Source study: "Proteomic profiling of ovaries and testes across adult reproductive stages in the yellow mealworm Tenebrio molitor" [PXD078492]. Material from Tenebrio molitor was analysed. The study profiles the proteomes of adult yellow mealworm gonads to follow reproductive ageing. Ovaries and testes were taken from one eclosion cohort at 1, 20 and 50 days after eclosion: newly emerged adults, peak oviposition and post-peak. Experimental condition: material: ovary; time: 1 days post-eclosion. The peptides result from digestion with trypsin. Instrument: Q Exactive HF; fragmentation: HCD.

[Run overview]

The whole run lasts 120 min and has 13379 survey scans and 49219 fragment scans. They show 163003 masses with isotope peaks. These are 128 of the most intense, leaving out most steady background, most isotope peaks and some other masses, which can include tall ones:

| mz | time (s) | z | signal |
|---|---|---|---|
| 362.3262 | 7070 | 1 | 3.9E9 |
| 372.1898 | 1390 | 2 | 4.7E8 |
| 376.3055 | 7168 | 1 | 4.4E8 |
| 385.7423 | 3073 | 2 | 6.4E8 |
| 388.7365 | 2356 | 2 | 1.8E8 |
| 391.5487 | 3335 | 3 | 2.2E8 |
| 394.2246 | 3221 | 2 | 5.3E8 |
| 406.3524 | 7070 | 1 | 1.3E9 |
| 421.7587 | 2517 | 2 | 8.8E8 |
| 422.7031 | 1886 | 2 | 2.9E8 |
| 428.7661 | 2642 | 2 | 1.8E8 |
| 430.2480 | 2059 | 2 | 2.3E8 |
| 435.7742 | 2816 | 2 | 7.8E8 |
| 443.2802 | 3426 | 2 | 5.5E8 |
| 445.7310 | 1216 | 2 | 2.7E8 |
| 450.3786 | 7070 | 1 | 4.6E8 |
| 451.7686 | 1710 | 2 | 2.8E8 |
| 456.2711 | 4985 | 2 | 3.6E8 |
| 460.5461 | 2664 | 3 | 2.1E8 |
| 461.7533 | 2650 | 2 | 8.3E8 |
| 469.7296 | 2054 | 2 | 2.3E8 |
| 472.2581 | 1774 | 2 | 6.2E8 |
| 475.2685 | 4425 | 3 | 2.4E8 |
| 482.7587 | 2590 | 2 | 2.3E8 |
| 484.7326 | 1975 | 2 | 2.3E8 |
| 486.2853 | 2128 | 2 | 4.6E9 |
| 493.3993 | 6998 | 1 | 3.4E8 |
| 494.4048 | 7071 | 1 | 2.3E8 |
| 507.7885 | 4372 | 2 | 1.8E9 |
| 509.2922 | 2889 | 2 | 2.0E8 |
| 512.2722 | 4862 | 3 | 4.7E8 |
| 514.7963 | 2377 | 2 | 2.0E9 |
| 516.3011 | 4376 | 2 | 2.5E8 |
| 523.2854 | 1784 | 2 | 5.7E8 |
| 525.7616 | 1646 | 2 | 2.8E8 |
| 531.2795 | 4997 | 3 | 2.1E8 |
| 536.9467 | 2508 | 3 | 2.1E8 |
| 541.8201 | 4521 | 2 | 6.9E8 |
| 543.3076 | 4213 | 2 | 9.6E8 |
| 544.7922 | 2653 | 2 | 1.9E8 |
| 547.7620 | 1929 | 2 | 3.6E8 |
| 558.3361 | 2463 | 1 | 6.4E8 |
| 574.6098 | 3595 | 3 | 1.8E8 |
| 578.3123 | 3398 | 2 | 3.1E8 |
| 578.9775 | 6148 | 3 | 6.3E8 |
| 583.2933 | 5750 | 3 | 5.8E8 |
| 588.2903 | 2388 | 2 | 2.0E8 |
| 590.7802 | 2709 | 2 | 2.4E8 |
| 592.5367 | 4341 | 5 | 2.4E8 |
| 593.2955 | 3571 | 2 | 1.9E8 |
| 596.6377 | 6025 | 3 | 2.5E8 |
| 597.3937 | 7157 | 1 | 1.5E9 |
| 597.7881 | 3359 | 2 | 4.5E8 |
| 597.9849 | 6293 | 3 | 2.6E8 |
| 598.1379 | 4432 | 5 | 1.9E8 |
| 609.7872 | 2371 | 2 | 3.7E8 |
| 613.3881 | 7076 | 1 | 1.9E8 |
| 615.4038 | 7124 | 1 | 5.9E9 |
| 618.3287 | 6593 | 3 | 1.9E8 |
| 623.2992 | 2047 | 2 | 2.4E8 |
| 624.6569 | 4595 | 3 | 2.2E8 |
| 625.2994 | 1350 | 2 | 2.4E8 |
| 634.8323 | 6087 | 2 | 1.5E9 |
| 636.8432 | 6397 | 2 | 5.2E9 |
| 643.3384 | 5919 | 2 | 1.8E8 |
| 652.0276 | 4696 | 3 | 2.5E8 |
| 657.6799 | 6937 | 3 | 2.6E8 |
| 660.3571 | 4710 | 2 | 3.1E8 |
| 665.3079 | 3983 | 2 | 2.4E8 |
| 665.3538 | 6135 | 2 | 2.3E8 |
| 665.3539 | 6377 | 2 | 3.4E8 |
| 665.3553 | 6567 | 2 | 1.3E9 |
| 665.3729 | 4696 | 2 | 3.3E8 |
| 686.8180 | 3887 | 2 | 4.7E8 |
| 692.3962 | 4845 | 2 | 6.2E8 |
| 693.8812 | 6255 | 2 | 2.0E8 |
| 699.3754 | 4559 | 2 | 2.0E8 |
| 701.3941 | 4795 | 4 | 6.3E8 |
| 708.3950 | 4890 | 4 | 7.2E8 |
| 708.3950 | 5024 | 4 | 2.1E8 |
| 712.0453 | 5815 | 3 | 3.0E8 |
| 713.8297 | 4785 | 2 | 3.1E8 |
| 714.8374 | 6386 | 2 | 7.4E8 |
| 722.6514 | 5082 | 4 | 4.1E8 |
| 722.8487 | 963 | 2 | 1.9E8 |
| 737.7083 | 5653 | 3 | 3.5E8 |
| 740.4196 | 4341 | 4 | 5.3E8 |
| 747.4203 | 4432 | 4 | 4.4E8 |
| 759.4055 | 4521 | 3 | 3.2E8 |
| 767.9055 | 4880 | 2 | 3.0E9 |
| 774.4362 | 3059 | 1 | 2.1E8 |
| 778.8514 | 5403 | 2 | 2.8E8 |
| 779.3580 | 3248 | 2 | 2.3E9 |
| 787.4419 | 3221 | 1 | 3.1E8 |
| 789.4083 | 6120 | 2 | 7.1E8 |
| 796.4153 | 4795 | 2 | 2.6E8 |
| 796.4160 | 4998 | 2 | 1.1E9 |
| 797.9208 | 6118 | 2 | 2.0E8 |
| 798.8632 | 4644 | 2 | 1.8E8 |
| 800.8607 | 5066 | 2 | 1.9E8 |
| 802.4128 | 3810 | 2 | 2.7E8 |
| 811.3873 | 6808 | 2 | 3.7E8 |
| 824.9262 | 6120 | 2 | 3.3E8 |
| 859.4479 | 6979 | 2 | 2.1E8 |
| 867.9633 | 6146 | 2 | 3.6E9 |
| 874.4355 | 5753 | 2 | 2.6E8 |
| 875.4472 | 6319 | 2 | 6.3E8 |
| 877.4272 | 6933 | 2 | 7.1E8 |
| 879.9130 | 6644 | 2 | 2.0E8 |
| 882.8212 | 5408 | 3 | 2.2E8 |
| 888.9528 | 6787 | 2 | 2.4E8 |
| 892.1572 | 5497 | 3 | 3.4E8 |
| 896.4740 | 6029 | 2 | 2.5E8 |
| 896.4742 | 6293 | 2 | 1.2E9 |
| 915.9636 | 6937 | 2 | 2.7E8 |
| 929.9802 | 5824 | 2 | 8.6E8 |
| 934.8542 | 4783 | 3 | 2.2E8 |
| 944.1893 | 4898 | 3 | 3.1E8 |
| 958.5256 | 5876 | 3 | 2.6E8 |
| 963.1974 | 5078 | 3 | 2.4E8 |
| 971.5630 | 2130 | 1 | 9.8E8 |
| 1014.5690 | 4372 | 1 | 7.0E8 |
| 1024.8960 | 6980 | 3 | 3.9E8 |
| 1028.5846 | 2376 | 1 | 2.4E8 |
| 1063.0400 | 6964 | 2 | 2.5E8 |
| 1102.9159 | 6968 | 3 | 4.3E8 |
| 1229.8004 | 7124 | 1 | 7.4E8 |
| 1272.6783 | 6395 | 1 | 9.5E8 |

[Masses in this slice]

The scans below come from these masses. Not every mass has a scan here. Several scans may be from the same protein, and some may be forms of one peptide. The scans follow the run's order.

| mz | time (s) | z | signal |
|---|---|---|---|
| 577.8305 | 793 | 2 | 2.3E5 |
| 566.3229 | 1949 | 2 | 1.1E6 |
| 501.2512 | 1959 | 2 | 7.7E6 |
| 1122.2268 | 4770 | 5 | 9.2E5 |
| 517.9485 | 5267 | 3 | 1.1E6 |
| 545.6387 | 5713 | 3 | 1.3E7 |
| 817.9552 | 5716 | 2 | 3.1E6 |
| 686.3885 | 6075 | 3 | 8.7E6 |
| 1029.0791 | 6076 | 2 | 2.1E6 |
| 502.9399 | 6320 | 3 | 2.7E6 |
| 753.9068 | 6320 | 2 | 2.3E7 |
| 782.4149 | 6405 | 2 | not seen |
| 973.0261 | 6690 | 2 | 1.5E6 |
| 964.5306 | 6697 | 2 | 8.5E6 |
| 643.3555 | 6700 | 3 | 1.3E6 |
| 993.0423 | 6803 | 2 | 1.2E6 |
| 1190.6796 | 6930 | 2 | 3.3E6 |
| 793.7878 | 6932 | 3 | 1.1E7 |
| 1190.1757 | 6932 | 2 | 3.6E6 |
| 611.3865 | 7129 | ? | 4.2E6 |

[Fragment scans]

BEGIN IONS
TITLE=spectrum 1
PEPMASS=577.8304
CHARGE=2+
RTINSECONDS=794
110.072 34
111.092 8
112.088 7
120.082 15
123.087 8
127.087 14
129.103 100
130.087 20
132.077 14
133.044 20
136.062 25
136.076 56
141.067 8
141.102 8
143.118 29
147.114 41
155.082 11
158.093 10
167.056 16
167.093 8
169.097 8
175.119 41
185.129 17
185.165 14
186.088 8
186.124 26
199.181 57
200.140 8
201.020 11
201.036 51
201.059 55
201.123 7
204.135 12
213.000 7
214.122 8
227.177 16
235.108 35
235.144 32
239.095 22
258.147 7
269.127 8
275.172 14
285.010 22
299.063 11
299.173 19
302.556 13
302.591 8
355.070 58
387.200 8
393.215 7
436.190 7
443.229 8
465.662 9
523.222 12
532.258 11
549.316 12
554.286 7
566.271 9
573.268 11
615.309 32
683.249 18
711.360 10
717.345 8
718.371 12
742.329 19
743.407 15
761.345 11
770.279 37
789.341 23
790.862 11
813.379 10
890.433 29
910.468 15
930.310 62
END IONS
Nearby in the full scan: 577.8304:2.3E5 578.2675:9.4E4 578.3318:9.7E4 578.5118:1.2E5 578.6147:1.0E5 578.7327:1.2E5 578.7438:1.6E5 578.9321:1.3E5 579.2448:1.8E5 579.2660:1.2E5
Suggested sequence: LANIKPAGDAGK
Estimated probability: 90%
From: Tudor domain-containing protein (GEV33_011776, A0A8J6HB27)
Explained peaks: 129.103 (y1-H2O) | 130.087 (y1-NH3) | 147.114 (y1) | 185.129 (b2) | 186.124 (y2-H2O) | 204.135 (y2) | 258.147 (y3-NH3) | 275.172 (y3) | 299.173 (b3) | 615.309 (y7) | 743.407 (y8)
Apparently also in the isolation window: LLC[Carbamidomethyl]SC[Carbamidomethyl]SC[Carbamidomethyl]EK (2+), giving 227.177 (b2) | 436.190 (y3) | 523.222 (y4) | 683.249 (y5) | 770.279 (y6) | 930.310 (y7)

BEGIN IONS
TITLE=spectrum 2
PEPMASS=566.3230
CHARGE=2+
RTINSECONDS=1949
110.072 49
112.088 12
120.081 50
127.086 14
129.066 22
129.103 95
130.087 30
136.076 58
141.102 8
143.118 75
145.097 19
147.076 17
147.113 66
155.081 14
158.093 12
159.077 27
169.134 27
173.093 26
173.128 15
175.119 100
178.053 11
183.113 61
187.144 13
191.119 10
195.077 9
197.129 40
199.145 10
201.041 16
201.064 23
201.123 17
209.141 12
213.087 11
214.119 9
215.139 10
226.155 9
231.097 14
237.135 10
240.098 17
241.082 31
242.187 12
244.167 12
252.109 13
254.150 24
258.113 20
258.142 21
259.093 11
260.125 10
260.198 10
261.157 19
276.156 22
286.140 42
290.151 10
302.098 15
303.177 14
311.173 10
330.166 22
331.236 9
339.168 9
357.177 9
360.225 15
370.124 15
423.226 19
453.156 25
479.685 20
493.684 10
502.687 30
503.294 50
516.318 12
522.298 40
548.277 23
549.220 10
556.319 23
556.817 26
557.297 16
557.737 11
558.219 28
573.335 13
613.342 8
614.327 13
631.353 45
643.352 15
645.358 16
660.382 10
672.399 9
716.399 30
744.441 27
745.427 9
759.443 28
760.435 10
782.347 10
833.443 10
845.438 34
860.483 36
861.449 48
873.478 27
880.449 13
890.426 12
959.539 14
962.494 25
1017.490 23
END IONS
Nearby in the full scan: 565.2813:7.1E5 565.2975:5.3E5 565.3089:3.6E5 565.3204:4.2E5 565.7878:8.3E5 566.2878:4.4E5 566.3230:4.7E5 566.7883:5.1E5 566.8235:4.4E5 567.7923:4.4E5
Suggested sequence: ATVTSVNVVNK
Estimated probability: 99%
From: Tudor domain-containing protein (GEV33_011776, A0A8J6HB27)
Explained peaks: 129.103 (y1-H2O) | 130.087 (y1-NH3) | 145.097 (a2) | 147.113 (y1) | 155.081 (b2-H2O) | 173.093 (b2) | 244.167 (a3) | 254.150 (b3-H2O) | 261.157 (y2) | 360.225 (y3) | 522.298 (y10-NH3^2+) | 556.319 (y5-NH3) | 573.335 (y5) | 672.399 (y6) | 759.443 (y7) | 860.483 (y8) | 959.539 (y9)

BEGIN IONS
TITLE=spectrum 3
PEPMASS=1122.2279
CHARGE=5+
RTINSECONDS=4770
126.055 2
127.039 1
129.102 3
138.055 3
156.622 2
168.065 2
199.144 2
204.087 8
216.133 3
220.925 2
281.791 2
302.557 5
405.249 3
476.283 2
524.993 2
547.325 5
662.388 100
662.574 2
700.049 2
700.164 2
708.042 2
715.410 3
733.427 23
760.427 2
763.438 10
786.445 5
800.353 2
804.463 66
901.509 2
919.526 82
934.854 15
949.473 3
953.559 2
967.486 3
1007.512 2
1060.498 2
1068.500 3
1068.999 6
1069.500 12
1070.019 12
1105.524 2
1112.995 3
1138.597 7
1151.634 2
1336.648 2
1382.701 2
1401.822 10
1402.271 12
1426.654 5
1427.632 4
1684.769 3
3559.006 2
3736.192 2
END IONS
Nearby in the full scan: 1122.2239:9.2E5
Suggested sequence: unknown

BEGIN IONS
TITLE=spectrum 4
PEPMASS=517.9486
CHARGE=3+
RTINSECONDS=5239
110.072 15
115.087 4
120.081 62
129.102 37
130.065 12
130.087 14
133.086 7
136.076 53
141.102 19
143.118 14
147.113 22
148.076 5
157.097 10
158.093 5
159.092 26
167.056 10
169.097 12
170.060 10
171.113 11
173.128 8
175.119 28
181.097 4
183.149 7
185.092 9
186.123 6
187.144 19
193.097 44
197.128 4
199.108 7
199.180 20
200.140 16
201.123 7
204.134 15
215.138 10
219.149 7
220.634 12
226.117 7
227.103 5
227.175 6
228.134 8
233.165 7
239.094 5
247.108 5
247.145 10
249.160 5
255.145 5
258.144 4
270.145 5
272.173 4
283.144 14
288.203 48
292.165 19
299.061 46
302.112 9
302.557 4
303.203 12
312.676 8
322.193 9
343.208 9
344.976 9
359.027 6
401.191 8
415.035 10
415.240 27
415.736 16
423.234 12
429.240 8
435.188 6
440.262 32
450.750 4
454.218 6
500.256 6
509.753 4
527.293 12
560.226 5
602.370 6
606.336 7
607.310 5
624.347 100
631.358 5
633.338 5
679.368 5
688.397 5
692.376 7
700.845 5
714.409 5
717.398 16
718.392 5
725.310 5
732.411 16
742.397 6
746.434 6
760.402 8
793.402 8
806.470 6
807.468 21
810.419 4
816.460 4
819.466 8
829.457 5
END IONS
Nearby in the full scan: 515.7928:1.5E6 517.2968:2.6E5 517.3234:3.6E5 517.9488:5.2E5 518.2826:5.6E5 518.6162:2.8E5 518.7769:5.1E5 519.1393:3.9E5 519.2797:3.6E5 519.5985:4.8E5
Suggested sequence: not identified

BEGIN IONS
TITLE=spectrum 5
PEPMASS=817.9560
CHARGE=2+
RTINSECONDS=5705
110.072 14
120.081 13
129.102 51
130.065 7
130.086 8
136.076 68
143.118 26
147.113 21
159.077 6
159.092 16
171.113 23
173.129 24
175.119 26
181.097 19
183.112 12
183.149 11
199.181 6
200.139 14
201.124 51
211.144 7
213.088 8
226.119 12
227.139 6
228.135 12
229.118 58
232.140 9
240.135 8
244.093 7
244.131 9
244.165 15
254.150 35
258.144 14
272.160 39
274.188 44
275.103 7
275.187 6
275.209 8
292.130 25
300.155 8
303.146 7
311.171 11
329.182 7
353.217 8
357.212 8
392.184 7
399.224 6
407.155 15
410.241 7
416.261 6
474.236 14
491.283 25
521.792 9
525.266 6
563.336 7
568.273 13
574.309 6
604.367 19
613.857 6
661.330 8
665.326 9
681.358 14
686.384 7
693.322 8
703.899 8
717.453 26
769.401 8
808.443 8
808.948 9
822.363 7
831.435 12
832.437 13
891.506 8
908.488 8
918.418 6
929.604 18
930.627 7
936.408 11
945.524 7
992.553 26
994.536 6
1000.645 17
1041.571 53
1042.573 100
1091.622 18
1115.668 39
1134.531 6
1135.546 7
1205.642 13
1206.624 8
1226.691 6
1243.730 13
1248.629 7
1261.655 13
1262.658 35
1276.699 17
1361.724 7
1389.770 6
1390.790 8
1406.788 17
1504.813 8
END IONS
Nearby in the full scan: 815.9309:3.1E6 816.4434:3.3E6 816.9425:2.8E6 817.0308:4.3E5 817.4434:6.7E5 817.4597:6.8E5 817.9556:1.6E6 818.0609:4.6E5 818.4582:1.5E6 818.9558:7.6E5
Suggested sequence: VEYQDALVLLSEKK
Estimated probability: 99%
From: Heat shock protein 60 (GEV33_008105, A0A8J6LIB0)
Explained peaks: 129.102 (y1-H2O) | 130.086 (y1-NH3) | 136.076 (imm(Y)) | 147.113 (y1) | 201.124 (a2) | 229.118 (b2) | 275.209 (y2) | 300.155 (internal DAL) | 392.184 (b3) | 399.224 (internal DALV) | 407.155 (internal YQD) | 491.283 (y4) | 604.367 (y5) | 613.857 (y11-NH3^2+) | 703.899 (y12^2+) | 717.453 (y6) | 808.948 (precursor-H2O^2+) | 929.604 (y8) | 1000.645 (y9) | 1115.668 (y10) | 1226.691 (y11-NH3) | 1243.730 (y11) | 1389.770 (y12-NH3) | 1406.788 (y12)

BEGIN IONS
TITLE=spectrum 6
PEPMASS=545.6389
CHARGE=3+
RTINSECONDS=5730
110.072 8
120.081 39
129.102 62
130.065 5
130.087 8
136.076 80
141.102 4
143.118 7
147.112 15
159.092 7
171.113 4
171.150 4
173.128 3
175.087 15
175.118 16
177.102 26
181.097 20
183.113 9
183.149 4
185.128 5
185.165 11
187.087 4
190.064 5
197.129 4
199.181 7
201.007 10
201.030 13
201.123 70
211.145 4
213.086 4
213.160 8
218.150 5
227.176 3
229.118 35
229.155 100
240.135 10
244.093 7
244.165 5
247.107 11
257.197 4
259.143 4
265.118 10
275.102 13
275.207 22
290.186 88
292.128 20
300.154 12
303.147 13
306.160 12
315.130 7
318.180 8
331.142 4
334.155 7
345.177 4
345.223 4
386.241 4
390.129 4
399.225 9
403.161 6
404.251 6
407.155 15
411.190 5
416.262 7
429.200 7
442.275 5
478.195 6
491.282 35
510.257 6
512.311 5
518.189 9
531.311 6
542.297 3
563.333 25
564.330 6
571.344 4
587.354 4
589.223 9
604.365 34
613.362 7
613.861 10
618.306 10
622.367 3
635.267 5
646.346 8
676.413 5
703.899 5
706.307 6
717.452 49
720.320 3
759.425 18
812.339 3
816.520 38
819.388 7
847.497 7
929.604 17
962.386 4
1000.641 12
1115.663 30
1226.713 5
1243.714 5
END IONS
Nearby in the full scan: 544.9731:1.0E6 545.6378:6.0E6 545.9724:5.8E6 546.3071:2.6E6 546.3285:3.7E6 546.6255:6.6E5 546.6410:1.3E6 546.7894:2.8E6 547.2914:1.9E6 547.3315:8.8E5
Same neutral mass as scan 5, at another charge and at about the same time. The peaks in common include scan 5's y2, y4, y5, y6, y8, y9, y10 and y12^2+.
Suggested sequence: VEYQDALVLLSEKK
Estimated probability: 99%
From: Heat shock protein 60 (GEV33_008105, A0A8J6LIB0)
Explained peaks: 129.102 (y1-H2O) | 130.087 (y1-NH3) | 136.076 (imm(Y)) | 147.112 (y1) | 201.123 (a2) | 229.118 (b2) | 257.197 (y2-H2O) | 275.207 (y2) | 300.154 (internal DAL) | 315.130 (internal QDA) | 345.177 (internal SEK) | 386.241 (y3-H2O) | 399.225 (internal DALV) | 404.251 (y3) | 407.155 (internal YQD) | 478.195 (internal YQDA) | 491.282 (y4) | 604.365 (y5) | 613.362 (y11-H2O^2+) | 613.861 (y11-H2O^2+ isotope) | 622.367 (y11^2+) | 635.267 (b5) | 703.899 (y12^2+) | 706.307 (b6) | 717.452 (y6) | 816.520 (y7) | 819.388 (b7) | 929.604 (y8) | 1000.641 (y9) | 1115.663 (y10)

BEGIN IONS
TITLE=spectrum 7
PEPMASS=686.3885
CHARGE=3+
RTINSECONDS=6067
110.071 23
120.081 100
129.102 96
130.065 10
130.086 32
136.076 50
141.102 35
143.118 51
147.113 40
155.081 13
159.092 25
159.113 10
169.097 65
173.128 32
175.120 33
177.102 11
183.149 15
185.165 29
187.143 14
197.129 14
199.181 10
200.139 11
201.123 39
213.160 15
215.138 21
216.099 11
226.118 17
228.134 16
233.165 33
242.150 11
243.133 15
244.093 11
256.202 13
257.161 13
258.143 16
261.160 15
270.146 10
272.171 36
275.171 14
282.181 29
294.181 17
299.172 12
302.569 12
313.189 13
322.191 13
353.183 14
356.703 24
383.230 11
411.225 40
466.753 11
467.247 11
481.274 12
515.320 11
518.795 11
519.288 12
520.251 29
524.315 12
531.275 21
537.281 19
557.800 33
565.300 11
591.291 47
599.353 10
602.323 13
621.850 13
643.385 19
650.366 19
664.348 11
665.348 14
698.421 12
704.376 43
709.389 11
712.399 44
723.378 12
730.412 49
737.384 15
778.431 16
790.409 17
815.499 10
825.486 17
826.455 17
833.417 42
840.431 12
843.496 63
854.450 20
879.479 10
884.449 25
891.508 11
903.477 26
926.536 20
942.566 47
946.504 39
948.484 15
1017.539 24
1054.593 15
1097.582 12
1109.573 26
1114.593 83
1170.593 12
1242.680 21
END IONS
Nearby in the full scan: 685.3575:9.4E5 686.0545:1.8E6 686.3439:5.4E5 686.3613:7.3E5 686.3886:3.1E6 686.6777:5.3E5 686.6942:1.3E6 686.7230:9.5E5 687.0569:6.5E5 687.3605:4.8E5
Suggested sequence: KISSVQSIVPALELANMQK picked at isotope +1
Estimated probability: 99%
From: Heat shock protein 60 (GEV33_008105, A0A8J6LIB0)
Explained peaks: 129.102 (y1-H2O) | 130.086 (y1-NH3) | 147.113 (y1) | 257.161 (y2-H2O) | 258.143 (y2-NH3) | 275.171 (y2) | 282.181 (internal PAL) | 299.172 (internal LAN) | 313.189 (b6-H2O^2+) | 322.191 (b6^2+) | 356.703 (b7-H2O^2+) | 411.225 (internal PALE) | 515.320 (b5) | 520.251 (y4) | 557.800 (y10^2+) | 591.291 (y5) | 643.385 (b6) | 704.376 (y6) | 712.399 (b7-H2O) | 730.412 (b7) | 815.499 (a8) | 825.486 (b8-H2O) | 826.455 (b8-NH3) | 833.417 (y7) | 843.496 (b8) | 891.508 (b17^2+) | 942.566 (b9) | 946.504 (y8) | 1017.539 (y9) | 1097.582 (y10-NH3) | 1114.593 (y10)

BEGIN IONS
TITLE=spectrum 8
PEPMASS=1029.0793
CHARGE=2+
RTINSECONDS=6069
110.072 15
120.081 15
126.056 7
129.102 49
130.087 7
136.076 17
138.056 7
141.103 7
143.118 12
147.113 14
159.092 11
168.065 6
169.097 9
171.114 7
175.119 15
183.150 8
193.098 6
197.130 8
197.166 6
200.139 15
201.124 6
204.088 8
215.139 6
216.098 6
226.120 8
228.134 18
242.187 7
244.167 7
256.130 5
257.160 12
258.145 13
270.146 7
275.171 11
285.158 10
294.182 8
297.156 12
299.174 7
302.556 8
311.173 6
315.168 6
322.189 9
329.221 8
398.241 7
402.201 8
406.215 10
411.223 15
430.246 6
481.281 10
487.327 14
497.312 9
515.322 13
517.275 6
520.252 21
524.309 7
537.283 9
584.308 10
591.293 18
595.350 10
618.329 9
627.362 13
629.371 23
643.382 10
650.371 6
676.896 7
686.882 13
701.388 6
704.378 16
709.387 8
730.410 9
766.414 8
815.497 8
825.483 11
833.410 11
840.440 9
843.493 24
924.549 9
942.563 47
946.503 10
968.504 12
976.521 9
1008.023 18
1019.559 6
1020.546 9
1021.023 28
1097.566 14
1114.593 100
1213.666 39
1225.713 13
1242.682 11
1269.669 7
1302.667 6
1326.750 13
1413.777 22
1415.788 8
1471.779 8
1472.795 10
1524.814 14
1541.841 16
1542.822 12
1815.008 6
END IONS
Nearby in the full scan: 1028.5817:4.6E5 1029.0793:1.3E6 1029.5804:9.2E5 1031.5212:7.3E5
Suggested sequence: KISSVQSIVPALELANMQK picked at isotope +1
Estimated probability: 99%
From: Heat shock protein 60 (GEV33_008105, A0A8J6LIB0)
Explained peaks: 129.102 (y1-H2O) | 130.087 (y1-NH3) | 141.103 (internal PA-CO) | 147.113 (y1) | 169.097 (internal PA) | 197.130 (internal VP) | 200.139 (internal VQ-CO) | 201.124 (internal IS) | 216.098 (internal QS) | 228.134 (internal VQ) | 242.187 (b2) | 257.160 (y2-H2O) | 258.145 (y2-NH3) | 275.171 (y2) | 297.156 (internal SVQ-H2O) | 299.174 (internal LAN) | 315.168 (internal SVQ) | 329.221 (b3) | 398.241 (b4-H2O) | 402.201 (internal SSVQ) | 406.215 (y3) | 411.223 (internal PALE) | 487.327 (a5) | 497.312 (b5-H2O) | 515.322 (b5) | 520.252 (y4) | 524.309 (internal PALEL) | 591.293 (y5) | 595.350 (internal PALELA) | 643.382 (b6) | 676.896 (b13^2+) | 704.378 (y6) | 730.410 (b7) | 815.497 (a8) | 825.483 (b8-H2O) | 833.410 (y7) | 843.493 (b8) | 924.549 (b9-H2O) | 942.563 (b9) | 946.503 (y8) | 1097.566 (y10-NH3) | 1114.593 (y10) | 1213.666 (y11) | 1326.750 (y12) | 1413.777 (y13) | 1524.814 (y14-NH3) | 1541.841 (y14)

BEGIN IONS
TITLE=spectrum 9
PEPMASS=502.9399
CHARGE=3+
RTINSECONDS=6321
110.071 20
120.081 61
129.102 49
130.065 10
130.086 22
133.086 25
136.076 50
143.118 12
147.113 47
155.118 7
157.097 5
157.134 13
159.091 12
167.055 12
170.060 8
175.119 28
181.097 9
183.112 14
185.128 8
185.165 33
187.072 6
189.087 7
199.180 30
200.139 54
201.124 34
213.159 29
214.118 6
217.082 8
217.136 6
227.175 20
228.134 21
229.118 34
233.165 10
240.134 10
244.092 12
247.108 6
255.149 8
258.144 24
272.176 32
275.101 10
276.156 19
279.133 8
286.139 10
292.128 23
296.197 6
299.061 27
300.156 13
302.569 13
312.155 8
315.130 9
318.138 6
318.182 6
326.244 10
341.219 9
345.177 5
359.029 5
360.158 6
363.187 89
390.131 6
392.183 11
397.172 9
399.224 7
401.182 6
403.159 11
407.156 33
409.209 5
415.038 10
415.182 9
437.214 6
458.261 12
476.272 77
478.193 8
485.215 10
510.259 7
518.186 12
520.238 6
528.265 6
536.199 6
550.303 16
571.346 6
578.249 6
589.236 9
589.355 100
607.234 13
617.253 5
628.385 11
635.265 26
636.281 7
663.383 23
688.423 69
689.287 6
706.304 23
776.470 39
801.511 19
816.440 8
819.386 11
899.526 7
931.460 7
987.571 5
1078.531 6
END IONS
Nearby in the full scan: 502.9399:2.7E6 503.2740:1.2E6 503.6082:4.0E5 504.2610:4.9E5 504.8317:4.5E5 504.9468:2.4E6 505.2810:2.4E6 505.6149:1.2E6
Against scan 6, the neutral mass is about 128.10 Da lighter. Shared peaks include scan 6's b2, b5, b6, b7 and y1. Moved by the same mass: that scan's y3 to 276.156 (y2 here), y4 to 363.187 (y3 here), y5 to 476.272 (y4 here), y6 to 589.355 (y5 here), y7 to 688.423 (y6 here).
Suggested sequence: VEYQDALVLLSEK
Estimated probability: 99%
From: Heat shock protein 60 (GEV33_008105, A0A8J6LIB0)
Explained peaks: 129.102 (y1-H2O) | 130.086 (y1-NH3) | 136.076 (imm(Y)) | 147.113 (y1) | 201.124 (a2) | 229.118 (b2) | 258.144 (y2-H2O) | 276.156 (y2) | 300.156 (internal DAL) | 315.130 (internal QDA) | 326.244 (internal LVL) | 345.177 (y3-H2O) | 363.187 (y3) | 392.183 (b3) | 399.224 (internal DALV) | 407.156 (internal YQD) | 458.261 (y4-H2O) | 476.272 (y4) | 478.193 (internal YQDA) | 520.238 (b4) | 536.199 (internal EYQD) | 571.346 (y5-H2O) | 589.355 (y5) | 617.253 (b5-H2O) | 635.265 (b5) | 688.423 (y6) | 706.304 (b6) | 801.511 (y7) | 819.386 (b7) | 987.571 (y9)

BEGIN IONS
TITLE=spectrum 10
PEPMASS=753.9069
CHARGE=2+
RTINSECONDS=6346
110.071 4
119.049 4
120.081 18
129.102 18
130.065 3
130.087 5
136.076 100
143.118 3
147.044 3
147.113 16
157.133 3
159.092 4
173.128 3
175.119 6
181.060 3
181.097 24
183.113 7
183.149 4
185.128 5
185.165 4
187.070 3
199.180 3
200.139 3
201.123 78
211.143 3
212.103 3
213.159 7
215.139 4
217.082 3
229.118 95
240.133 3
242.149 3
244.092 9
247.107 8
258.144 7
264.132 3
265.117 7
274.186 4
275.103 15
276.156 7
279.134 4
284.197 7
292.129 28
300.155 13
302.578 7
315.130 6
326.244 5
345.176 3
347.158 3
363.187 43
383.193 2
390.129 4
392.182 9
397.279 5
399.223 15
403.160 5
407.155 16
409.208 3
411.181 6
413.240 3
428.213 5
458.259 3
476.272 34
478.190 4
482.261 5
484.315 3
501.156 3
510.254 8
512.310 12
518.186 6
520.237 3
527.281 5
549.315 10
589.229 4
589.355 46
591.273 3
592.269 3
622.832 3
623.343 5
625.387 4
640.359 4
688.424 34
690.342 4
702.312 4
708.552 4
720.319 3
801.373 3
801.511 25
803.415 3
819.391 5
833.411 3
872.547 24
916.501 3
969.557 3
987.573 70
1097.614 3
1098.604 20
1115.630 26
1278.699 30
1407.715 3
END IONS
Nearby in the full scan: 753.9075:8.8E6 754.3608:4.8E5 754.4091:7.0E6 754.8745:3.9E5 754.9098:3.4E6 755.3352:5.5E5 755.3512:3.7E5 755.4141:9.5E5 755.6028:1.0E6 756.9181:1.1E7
The same neutral mass as scan 9, at another charge and at about the same time. Recurring here: that scan's y1, y2, y3, y4, y5, y6, y7 and y9.
Suggested sequence: VEYQDALVLLSEK
Estimated probability: 99%
From: Heat shock protein 60 (GEV33_008105, A0A8J6LIB0)
Explained peaks: 129.102 (y1-H2O) | 130.087 (y1-NH3) | 136.076 (imm(Y)) | 147.113 (y1) | 157.133 (internal AL-CO) | 185.128 (internal AL) | 185.165 (internal LV-CO) | 187.070 (internal DA) | 201.123 (a2) | 213.159 (internal LV) | 217.082 (internal SE) | 229.118 (b2) | 244.092 (internal QD) | 258.144 (y2-H2O) | 264.132 (internal YQ-CO) | 276.156 (y2) | 284.197 (internal ALV) | 292.129 (internal YQ) | 300.155 (internal DAL) | 315.130 (internal QDA) | 326.244 (internal LVL) | 345.176 (y3-H2O) | 363.187 (y3) | 392.182 (b3) | 397.279 (internal ALVL) | 399.223 (internal DALV) | 407.155 (internal YQD) | 428.213 (internal QDAL) | 458.259 (y4-H2O) | 476.272 (y4) | 478.190 (internal YQDA) | 520.237 (b4) | 549.315 (y10-H2O^2+) | 589.355 (y5) | 688.424 (y6) | 801.373 (b7-H2O) | 801.511 (y7) | 819.391 (b7) | 872.547 (y8) | 969.557 (y9-H2O) | 987.573 (y9) | 1097.614 (y10-H2O) | 1098.604 (y10-NH3) | 1115.630 (y10) | 1278.699 (y11)

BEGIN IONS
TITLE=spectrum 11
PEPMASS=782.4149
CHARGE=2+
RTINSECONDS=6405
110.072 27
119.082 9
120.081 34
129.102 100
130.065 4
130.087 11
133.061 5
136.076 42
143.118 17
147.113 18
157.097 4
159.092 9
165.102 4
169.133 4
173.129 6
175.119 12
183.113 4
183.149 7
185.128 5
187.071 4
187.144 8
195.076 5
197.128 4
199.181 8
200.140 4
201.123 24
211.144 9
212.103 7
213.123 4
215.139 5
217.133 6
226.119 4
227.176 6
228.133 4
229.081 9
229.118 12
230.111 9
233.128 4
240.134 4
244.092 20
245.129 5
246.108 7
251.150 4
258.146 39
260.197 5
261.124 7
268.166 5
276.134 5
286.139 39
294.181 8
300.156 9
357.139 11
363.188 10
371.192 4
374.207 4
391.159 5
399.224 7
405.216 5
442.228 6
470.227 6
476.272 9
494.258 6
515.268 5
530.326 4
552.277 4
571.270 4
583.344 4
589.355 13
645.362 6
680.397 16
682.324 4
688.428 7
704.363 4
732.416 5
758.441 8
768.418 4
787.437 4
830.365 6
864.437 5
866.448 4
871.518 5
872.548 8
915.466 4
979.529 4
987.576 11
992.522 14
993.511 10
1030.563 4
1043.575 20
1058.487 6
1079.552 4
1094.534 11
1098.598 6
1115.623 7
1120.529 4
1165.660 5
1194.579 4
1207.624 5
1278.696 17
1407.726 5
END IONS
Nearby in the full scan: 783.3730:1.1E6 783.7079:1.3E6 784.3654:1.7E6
Compared with scan 10, this peptide measures about 57.02 Da heavier. The peaks in common include that scan's y3, y4, y5, y6, y8, y9, y10 and y11. Moved by the same mass: scan 10's b2 to 286.139.
Suggested sequence: [Carbamidomethyl]-VEYQDALVLLSEK
Estimated probability: 80%
From: Heat shock protein 60 (GEV33_008105, A0A8J6LIB0), if the peptide is right
Explained peaks: 129.102 (a1) | 130.087 (y1-NH3) | 136.076 (imm(Y)) | 147.113 (y1) | 157.097 (b1) | 258.146 (a2) | 286.139 (b2) | 300.156 (internal DAL) | 363.188 (y3) | 399.224 (internal DALV) | 476.272 (y4) | 589.355 (y5) | 688.428 (y6) | 704.363 (y12^2+) | 872.548 (y8) | 987.576 (y9) | 1098.598 (y10-NH3) | 1115.623 (y10) | 1278.696 (y11) | 1407.726 (y12)

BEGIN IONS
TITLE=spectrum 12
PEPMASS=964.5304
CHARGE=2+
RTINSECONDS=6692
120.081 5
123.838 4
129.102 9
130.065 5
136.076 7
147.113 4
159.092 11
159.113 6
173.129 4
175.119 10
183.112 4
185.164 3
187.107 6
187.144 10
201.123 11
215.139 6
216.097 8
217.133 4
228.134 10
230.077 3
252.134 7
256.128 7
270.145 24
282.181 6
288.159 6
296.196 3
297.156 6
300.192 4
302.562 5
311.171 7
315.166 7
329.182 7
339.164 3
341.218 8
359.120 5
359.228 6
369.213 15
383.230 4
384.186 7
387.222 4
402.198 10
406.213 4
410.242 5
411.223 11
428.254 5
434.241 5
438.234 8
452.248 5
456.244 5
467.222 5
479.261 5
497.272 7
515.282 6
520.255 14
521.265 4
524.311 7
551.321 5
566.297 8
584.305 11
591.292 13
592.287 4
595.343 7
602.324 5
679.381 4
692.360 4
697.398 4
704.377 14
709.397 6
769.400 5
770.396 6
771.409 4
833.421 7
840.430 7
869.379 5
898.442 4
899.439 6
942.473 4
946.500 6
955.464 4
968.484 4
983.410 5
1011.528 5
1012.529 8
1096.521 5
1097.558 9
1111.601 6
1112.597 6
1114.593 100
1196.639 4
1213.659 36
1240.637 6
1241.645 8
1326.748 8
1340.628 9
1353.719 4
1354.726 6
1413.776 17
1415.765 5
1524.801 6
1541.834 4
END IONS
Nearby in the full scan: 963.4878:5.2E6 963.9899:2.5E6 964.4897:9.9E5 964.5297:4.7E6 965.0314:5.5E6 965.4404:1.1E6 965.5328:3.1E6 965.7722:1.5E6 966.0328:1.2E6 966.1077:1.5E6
Suggested sequence: ISSVQSIVPALELANMQK
Estimated probability: 99%
From: Heat shock protein 60 (GEV33_008105, A0A8J6LIB0)
Explained peaks: 129.102 (y1-H2O) | 147.113 (y1) | 159.113 (internal SV-CO) | 173.129 (a2) | 183.112 (b2-H2O) | 187.107 (internal SV) | 201.123 (b2) | 216.097 (internal QS) | 228.134 (internal VQ) | 270.145 (b3-H2O) | 282.181 (internal PAL) | 288.159 (b3) | 297.156 (internal SVQ-H2O) | 300.192 (internal SIV) | 315.166 (internal SVQ) | 359.228 (a4) | 369.213 (b4-H2O) | 387.222 (b4) | 402.198 (internal SSVQ) | 406.213 (y3) | 411.223 (internal PALE) | 497.272 (b5-H2O) | 515.282 (b5) | 520.255 (y4) | 524.311 (internal PALEL) | 584.305 (b6-H2O) | 591.292 (y5) | 595.343 (internal PALELA) | 704.377 (y6) | 833.421 (y7) | 946.500 (y8) | 1097.558 (y10-NH3) | 1114.593 (y10) | 1196.639 (y11-NH3) | 1213.659 (y11) | 1326.748 (y12) | 1413.776 (y13) | 1524.801 (y14-NH3) | 1541.834 (y14)
Apparently also in the isolation window: TLNDELEVIEGFKFDR (2+), giving 175.119 (y1) | 215.139 (b2) | 329.182 (b3) | 769.400 (y6) | 898.442 (y7) | 1011.528 (y8)

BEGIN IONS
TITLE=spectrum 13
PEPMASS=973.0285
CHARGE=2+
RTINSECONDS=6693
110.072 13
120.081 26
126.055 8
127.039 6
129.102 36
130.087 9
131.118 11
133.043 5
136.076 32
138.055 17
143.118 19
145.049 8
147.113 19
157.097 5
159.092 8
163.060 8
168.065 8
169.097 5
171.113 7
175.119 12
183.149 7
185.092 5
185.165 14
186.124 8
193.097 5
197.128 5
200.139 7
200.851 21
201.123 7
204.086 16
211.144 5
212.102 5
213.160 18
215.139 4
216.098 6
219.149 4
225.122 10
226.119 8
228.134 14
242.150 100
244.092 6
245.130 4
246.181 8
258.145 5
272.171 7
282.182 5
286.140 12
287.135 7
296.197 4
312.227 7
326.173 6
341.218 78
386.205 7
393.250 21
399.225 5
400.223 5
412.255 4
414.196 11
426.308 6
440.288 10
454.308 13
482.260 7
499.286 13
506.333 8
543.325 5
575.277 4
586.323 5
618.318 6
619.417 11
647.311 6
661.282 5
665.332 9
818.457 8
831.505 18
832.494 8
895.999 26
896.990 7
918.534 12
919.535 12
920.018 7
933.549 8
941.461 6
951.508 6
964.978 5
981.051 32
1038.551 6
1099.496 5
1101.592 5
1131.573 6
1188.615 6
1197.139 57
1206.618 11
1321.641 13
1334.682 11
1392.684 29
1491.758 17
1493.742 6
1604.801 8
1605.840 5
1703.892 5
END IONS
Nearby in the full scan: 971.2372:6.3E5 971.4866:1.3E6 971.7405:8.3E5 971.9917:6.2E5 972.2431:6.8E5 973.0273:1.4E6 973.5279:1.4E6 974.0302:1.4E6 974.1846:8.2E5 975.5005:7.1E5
Suggested sequence: LQVIVADC[Carbamidomethyl]QSPDLIFVK
Estimated probability: 99%
From: Tudor domain-containing protein (GEV33_011776, A0A8J6HB27)
Explained peaks: 120.081 (imm(F)) | 129.102 (y1-H2O) | 130.087 (y1-NH3) | 133.043 (imm(C(cam))) | 147.113 (y1) | 225.122 (b2-NH3) | 242.150 (b2) | 246.181 (y2) | 286.140 (internal VAD) | 312.227 (internal VIV) | 326.173 (internal PDL) | 341.218 (b3) | 393.250 (y3) | 399.225 (internal IVAD) | 440.288 (internal QVIV) | 506.333 (y4) | 586.323 (internal PDLIF) | 619.417 (y5) | 831.505 (y7) | 918.534 (y8) | 919.535 (y8 isotope) | 1188.615 (y10-H2O) | 1206.618 (y10) | 1321.641 (y11) | 1392.684 (y12) | 1491.758 (y13) | 1703.892 (y15)

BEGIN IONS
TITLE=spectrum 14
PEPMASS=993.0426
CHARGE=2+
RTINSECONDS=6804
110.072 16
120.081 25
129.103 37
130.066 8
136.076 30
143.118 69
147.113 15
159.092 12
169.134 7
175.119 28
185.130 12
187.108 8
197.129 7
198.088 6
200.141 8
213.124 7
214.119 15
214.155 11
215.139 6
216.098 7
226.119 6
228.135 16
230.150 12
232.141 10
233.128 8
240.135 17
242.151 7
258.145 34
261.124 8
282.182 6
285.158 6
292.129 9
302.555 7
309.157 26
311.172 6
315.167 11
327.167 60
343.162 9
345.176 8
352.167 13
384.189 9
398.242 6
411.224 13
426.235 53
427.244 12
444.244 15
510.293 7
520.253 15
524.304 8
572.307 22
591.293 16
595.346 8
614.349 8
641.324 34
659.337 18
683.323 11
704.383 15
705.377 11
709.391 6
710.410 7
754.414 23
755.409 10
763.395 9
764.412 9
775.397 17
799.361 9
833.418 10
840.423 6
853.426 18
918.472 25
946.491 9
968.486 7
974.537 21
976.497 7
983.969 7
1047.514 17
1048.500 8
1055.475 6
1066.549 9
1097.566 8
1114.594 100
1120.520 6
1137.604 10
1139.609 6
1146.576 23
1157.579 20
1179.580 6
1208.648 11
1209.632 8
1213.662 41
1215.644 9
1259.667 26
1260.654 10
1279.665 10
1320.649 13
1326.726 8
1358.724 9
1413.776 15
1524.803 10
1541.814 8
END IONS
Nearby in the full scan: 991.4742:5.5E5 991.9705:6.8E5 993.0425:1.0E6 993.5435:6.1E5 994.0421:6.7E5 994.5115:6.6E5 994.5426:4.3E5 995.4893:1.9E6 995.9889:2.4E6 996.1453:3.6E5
Relative to scan 12, this peptide measures about 57.02 Da heavier. The peaks in common include scan 12's y5, y6, y7, y8, y10, y11, y12 and y13. Shifted by that mass: that scan's b2 to 258.145, b3 to 345.176, b4 to 444.244, b5 to 572.307.
Suggested sequence: [Carbamidomethyl]-ISSVQSIVPALELANMQK
Estimated probability: 75%
From: Heat shock protein 60 (GEV33_008105, A0A8J6LIB0), if the peptide is right
Explained peaks: 129.103 (y1-H2O) | 143.118 (a1) | 147.113 (y1) | 169.134 (internal VP-CO) | 185.130 (internal AL) | 187.108 (internal SV) | 197.129 (internal VP) | 198.088 (internal QS-H2O) | 200.141 (internal VQ-CO) | 216.098 (internal QS) | 228.135 (internal VQ) | 230.150 (a2) | 240.135 (b2-H2O) | 258.145 (b2) | 282.182 (internal PAL) | 315.167 (internal SVQ) | 327.167 (b3-H2O) | 345.176 (b3) | 411.224 (internal PALE) | 426.235 (b4-H2O) | 444.244 (b4) | 520.253 (y4) | 524.304 (internal PALEL) | 572.307 (b5) | 591.293 (y5) | 595.346 (internal PALELA) | 641.324 (b6-H2O) | 659.337 (b6) | 704.383 (y6) | 754.414 (b7-H2O) | 833.418 (y7) | 946.491 (y8) | 1097.566 (y10-NH3) | 1114.594 (y10) | 1213.662 (y11) | 1326.726 (y12) | 1413.776 (y13) | 1524.803 (y14-NH3)

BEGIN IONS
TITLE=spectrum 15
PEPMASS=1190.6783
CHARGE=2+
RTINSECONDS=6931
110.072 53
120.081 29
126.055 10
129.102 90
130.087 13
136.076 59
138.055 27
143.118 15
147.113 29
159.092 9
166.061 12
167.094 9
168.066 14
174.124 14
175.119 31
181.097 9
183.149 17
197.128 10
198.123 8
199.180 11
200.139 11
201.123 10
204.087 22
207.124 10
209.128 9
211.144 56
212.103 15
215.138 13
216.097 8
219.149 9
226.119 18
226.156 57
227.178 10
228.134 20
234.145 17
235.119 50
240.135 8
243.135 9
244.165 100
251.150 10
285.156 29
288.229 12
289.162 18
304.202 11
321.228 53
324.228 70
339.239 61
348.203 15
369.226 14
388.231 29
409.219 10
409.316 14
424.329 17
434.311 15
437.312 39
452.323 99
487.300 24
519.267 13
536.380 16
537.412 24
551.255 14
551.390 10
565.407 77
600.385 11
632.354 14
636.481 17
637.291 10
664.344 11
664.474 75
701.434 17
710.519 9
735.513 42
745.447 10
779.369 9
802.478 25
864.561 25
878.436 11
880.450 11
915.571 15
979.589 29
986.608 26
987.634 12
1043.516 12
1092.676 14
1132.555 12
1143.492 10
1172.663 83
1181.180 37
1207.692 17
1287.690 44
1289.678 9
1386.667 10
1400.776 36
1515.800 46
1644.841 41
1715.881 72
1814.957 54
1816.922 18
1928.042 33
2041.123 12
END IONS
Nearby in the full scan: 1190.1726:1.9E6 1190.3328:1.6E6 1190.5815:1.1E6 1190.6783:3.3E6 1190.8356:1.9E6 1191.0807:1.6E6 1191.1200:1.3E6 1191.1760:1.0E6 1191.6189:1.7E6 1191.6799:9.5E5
Suggested sequence: KPLIIVAEDIDGEALTTLVVNR picked at isotope +1
Estimated probability: 99%
From: Heat shock protein 60 (GEV33_008105, A0A8J6LIB0)
Explained peaks: 175.119 (y1) | 183.149 (internal PL-CO) | 197.128 (internal LT-H2O) | 209.128 (b2-NH3) | 211.144 (internal PL) | 215.138 (internal LT) | 226.156 (b2) | 289.162 (y2) | 321.228 (b3-H2O) | 324.228 (internal PLI) | 339.239 (b3) | 388.231 (y3) | 424.329 (a4) | 434.311 (b4-H2O) | 437.312 (internal PLII) | 452.323 (b4) | 487.300 (y4) | 536.380 (internal PLIIV) | 537.412 (a5) | 565.407 (b5) | 600.385 (y5) | 636.481 (a6) | 664.474 (b6) | 701.434 (y6) | 735.513 (b7) | 802.478 (y7) | 864.561 (b8) | 915.571 (y8) | 979.589 (b9) | 986.608 (y9) | 1092.676 (b10) | 1172.663 (y11) | 1181.180 (precursor-H2O^2+) | 1207.692 (b11) | 1287.690 (y12) | 1400.776 (y13) | 1515.800 (y14) | 1644.841 (y15) | 1715.881 (y16) | 1814.957 (y17) | 1928.042 (y18) | 2041.123 (y19)

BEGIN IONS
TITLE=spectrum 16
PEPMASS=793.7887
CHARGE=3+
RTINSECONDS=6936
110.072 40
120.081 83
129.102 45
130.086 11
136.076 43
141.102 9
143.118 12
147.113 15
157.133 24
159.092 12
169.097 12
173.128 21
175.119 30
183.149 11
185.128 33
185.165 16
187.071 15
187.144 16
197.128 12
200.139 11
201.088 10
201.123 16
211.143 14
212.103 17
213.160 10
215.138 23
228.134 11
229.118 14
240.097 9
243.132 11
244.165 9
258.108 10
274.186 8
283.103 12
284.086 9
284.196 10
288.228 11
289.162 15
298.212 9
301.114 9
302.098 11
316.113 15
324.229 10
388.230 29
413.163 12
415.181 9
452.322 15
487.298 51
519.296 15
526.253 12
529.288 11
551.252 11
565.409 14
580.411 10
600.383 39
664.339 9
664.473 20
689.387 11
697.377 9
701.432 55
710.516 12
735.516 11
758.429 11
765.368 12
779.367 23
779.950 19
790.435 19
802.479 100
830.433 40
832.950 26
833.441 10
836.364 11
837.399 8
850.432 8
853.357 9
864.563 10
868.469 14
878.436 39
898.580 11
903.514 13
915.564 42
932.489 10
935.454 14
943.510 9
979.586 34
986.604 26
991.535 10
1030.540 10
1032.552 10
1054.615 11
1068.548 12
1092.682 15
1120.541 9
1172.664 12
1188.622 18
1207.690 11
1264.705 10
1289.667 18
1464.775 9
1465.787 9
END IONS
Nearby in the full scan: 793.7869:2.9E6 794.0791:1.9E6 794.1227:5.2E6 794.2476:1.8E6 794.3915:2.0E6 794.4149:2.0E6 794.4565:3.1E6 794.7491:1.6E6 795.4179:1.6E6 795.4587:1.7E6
Suggested sequence: KPLIIVAEDIDGEALTTLVVNR
Estimated probability: 99%
From: Heat shock protein 60 (GEV33_008105, A0A8J6LIB0)
Explained peaks: 175.119 (y1) | 240.097 (internal GEA-H2O) | 258.108 (internal GEA) | 284.086 (internal DGE-H2O) | 284.196 (internal IVA) | 289.162 (y2) | 302.098 (internal DGE) | 316.113 (internal AED) | 324.229 (b6-NH3^2+) | 388.230 (y3) | 415.181 (internal VAED) | 452.322 (b4) | 487.298 (y4) | 565.409 (b5) | 600.383 (y5) | 664.473 (b6) | 697.377 (b13^2+) | 701.432 (y6) | 735.516 (b7) | 802.479 (y7) | 864.563 (b8) | 915.564 (y8) | 979.586 (b9) | 986.604 (y9) | 1092.682 (b10) | 1172.664 (y11) | 1207.690 (b11) | 1264.705 (b12) | 1464.775 (b14) | 1465.787 (b14 isotope)

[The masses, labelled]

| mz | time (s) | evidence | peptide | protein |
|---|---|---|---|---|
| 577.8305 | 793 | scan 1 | LANIKPAGDAGK | Tudor domain-containing protein (A0A8J6HB27) |
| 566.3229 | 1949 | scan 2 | ATVTSVNVVNK | Tudor domain-containing protein (A0A8J6HB27) |
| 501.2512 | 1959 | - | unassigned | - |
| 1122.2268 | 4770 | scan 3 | unassigned | - |
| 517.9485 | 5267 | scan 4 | unassigned | - |
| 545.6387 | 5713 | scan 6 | VEYQDALVLLSEKK | Heat shock protein 60 (A0A8J6LIB0) |
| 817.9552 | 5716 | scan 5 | VEYQDALVLLSEKK | Heat shock protein 60 (A0A8J6LIB0) |
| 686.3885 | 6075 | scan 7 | KISSVQSIVPALELANMQK picked at isotope +1 | Heat shock protein 60 (A0A8J6LIB0) |
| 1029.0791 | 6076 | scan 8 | KISSVQSIVPALELANMQK picked at isotope +1 | Heat shock protein 60 (A0A8J6LIB0) |
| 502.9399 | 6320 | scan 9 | VEYQDALVLLSEK | Heat shock protein 60 (A0A8J6LIB0) |
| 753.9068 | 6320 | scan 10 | VEYQDALVLLSEK | Heat shock protein 60 (A0A8J6LIB0) |
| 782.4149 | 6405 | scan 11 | [Carbamidomethyl]-VEYQDALVLLSEK (uncertain) | Heat shock protein 60 (A0A8J6LIB0), if the peptide is right |
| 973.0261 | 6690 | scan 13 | LQVIVADC[Carbamidomethyl]QSPDLIFVK | Tudor domain-containing protein (A0A8J6HB27) |
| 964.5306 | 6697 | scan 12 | ISSVQSIVPALELANMQK | Heat shock protein 60 (A0A8J6LIB0) |
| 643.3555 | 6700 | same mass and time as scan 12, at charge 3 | ISSVQSIVPALELANMQK | Heat shock protein 60 (A0A8J6LIB0) |
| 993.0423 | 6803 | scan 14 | [Carbamidomethyl]-ISSVQSIVPALELANMQK (uncertain) | Heat shock protein 60 (A0A8J6LIB0), if the peptide is right |
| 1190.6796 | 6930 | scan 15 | KPLIIVAEDIDGEALTTLVVNR picked at isotope +1 | Heat shock protein 60 (A0A8J6LIB0) |
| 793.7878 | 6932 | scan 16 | KPLIIVAEDIDGEALTTLVVNR | Heat shock protein 60 (A0A8J6LIB0) |
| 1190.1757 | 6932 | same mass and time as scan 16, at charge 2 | KPLIIVAEDIDGEALTTLVVNR | Heat shock protein 60 (A0A8J6LIB0) |
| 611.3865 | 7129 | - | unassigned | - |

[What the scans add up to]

- Scans 1, 2 and 13: 3 peptides of Tudor domain-containing protein (GEV33_011776, A0A8J6HB27). These scans cover residues 435-445, 601-617 and 714-725 of its 1062 residues.
- Scans 5, 6, 7, 8, 9, 10, 12, 15 and 16: 5 peptides of Heat shock protein 60 (GEV33_008105, A0A8J6LIB0). These scans cover residues 6-59 of its 342 residues. Scans 11 and 14 may belong here too.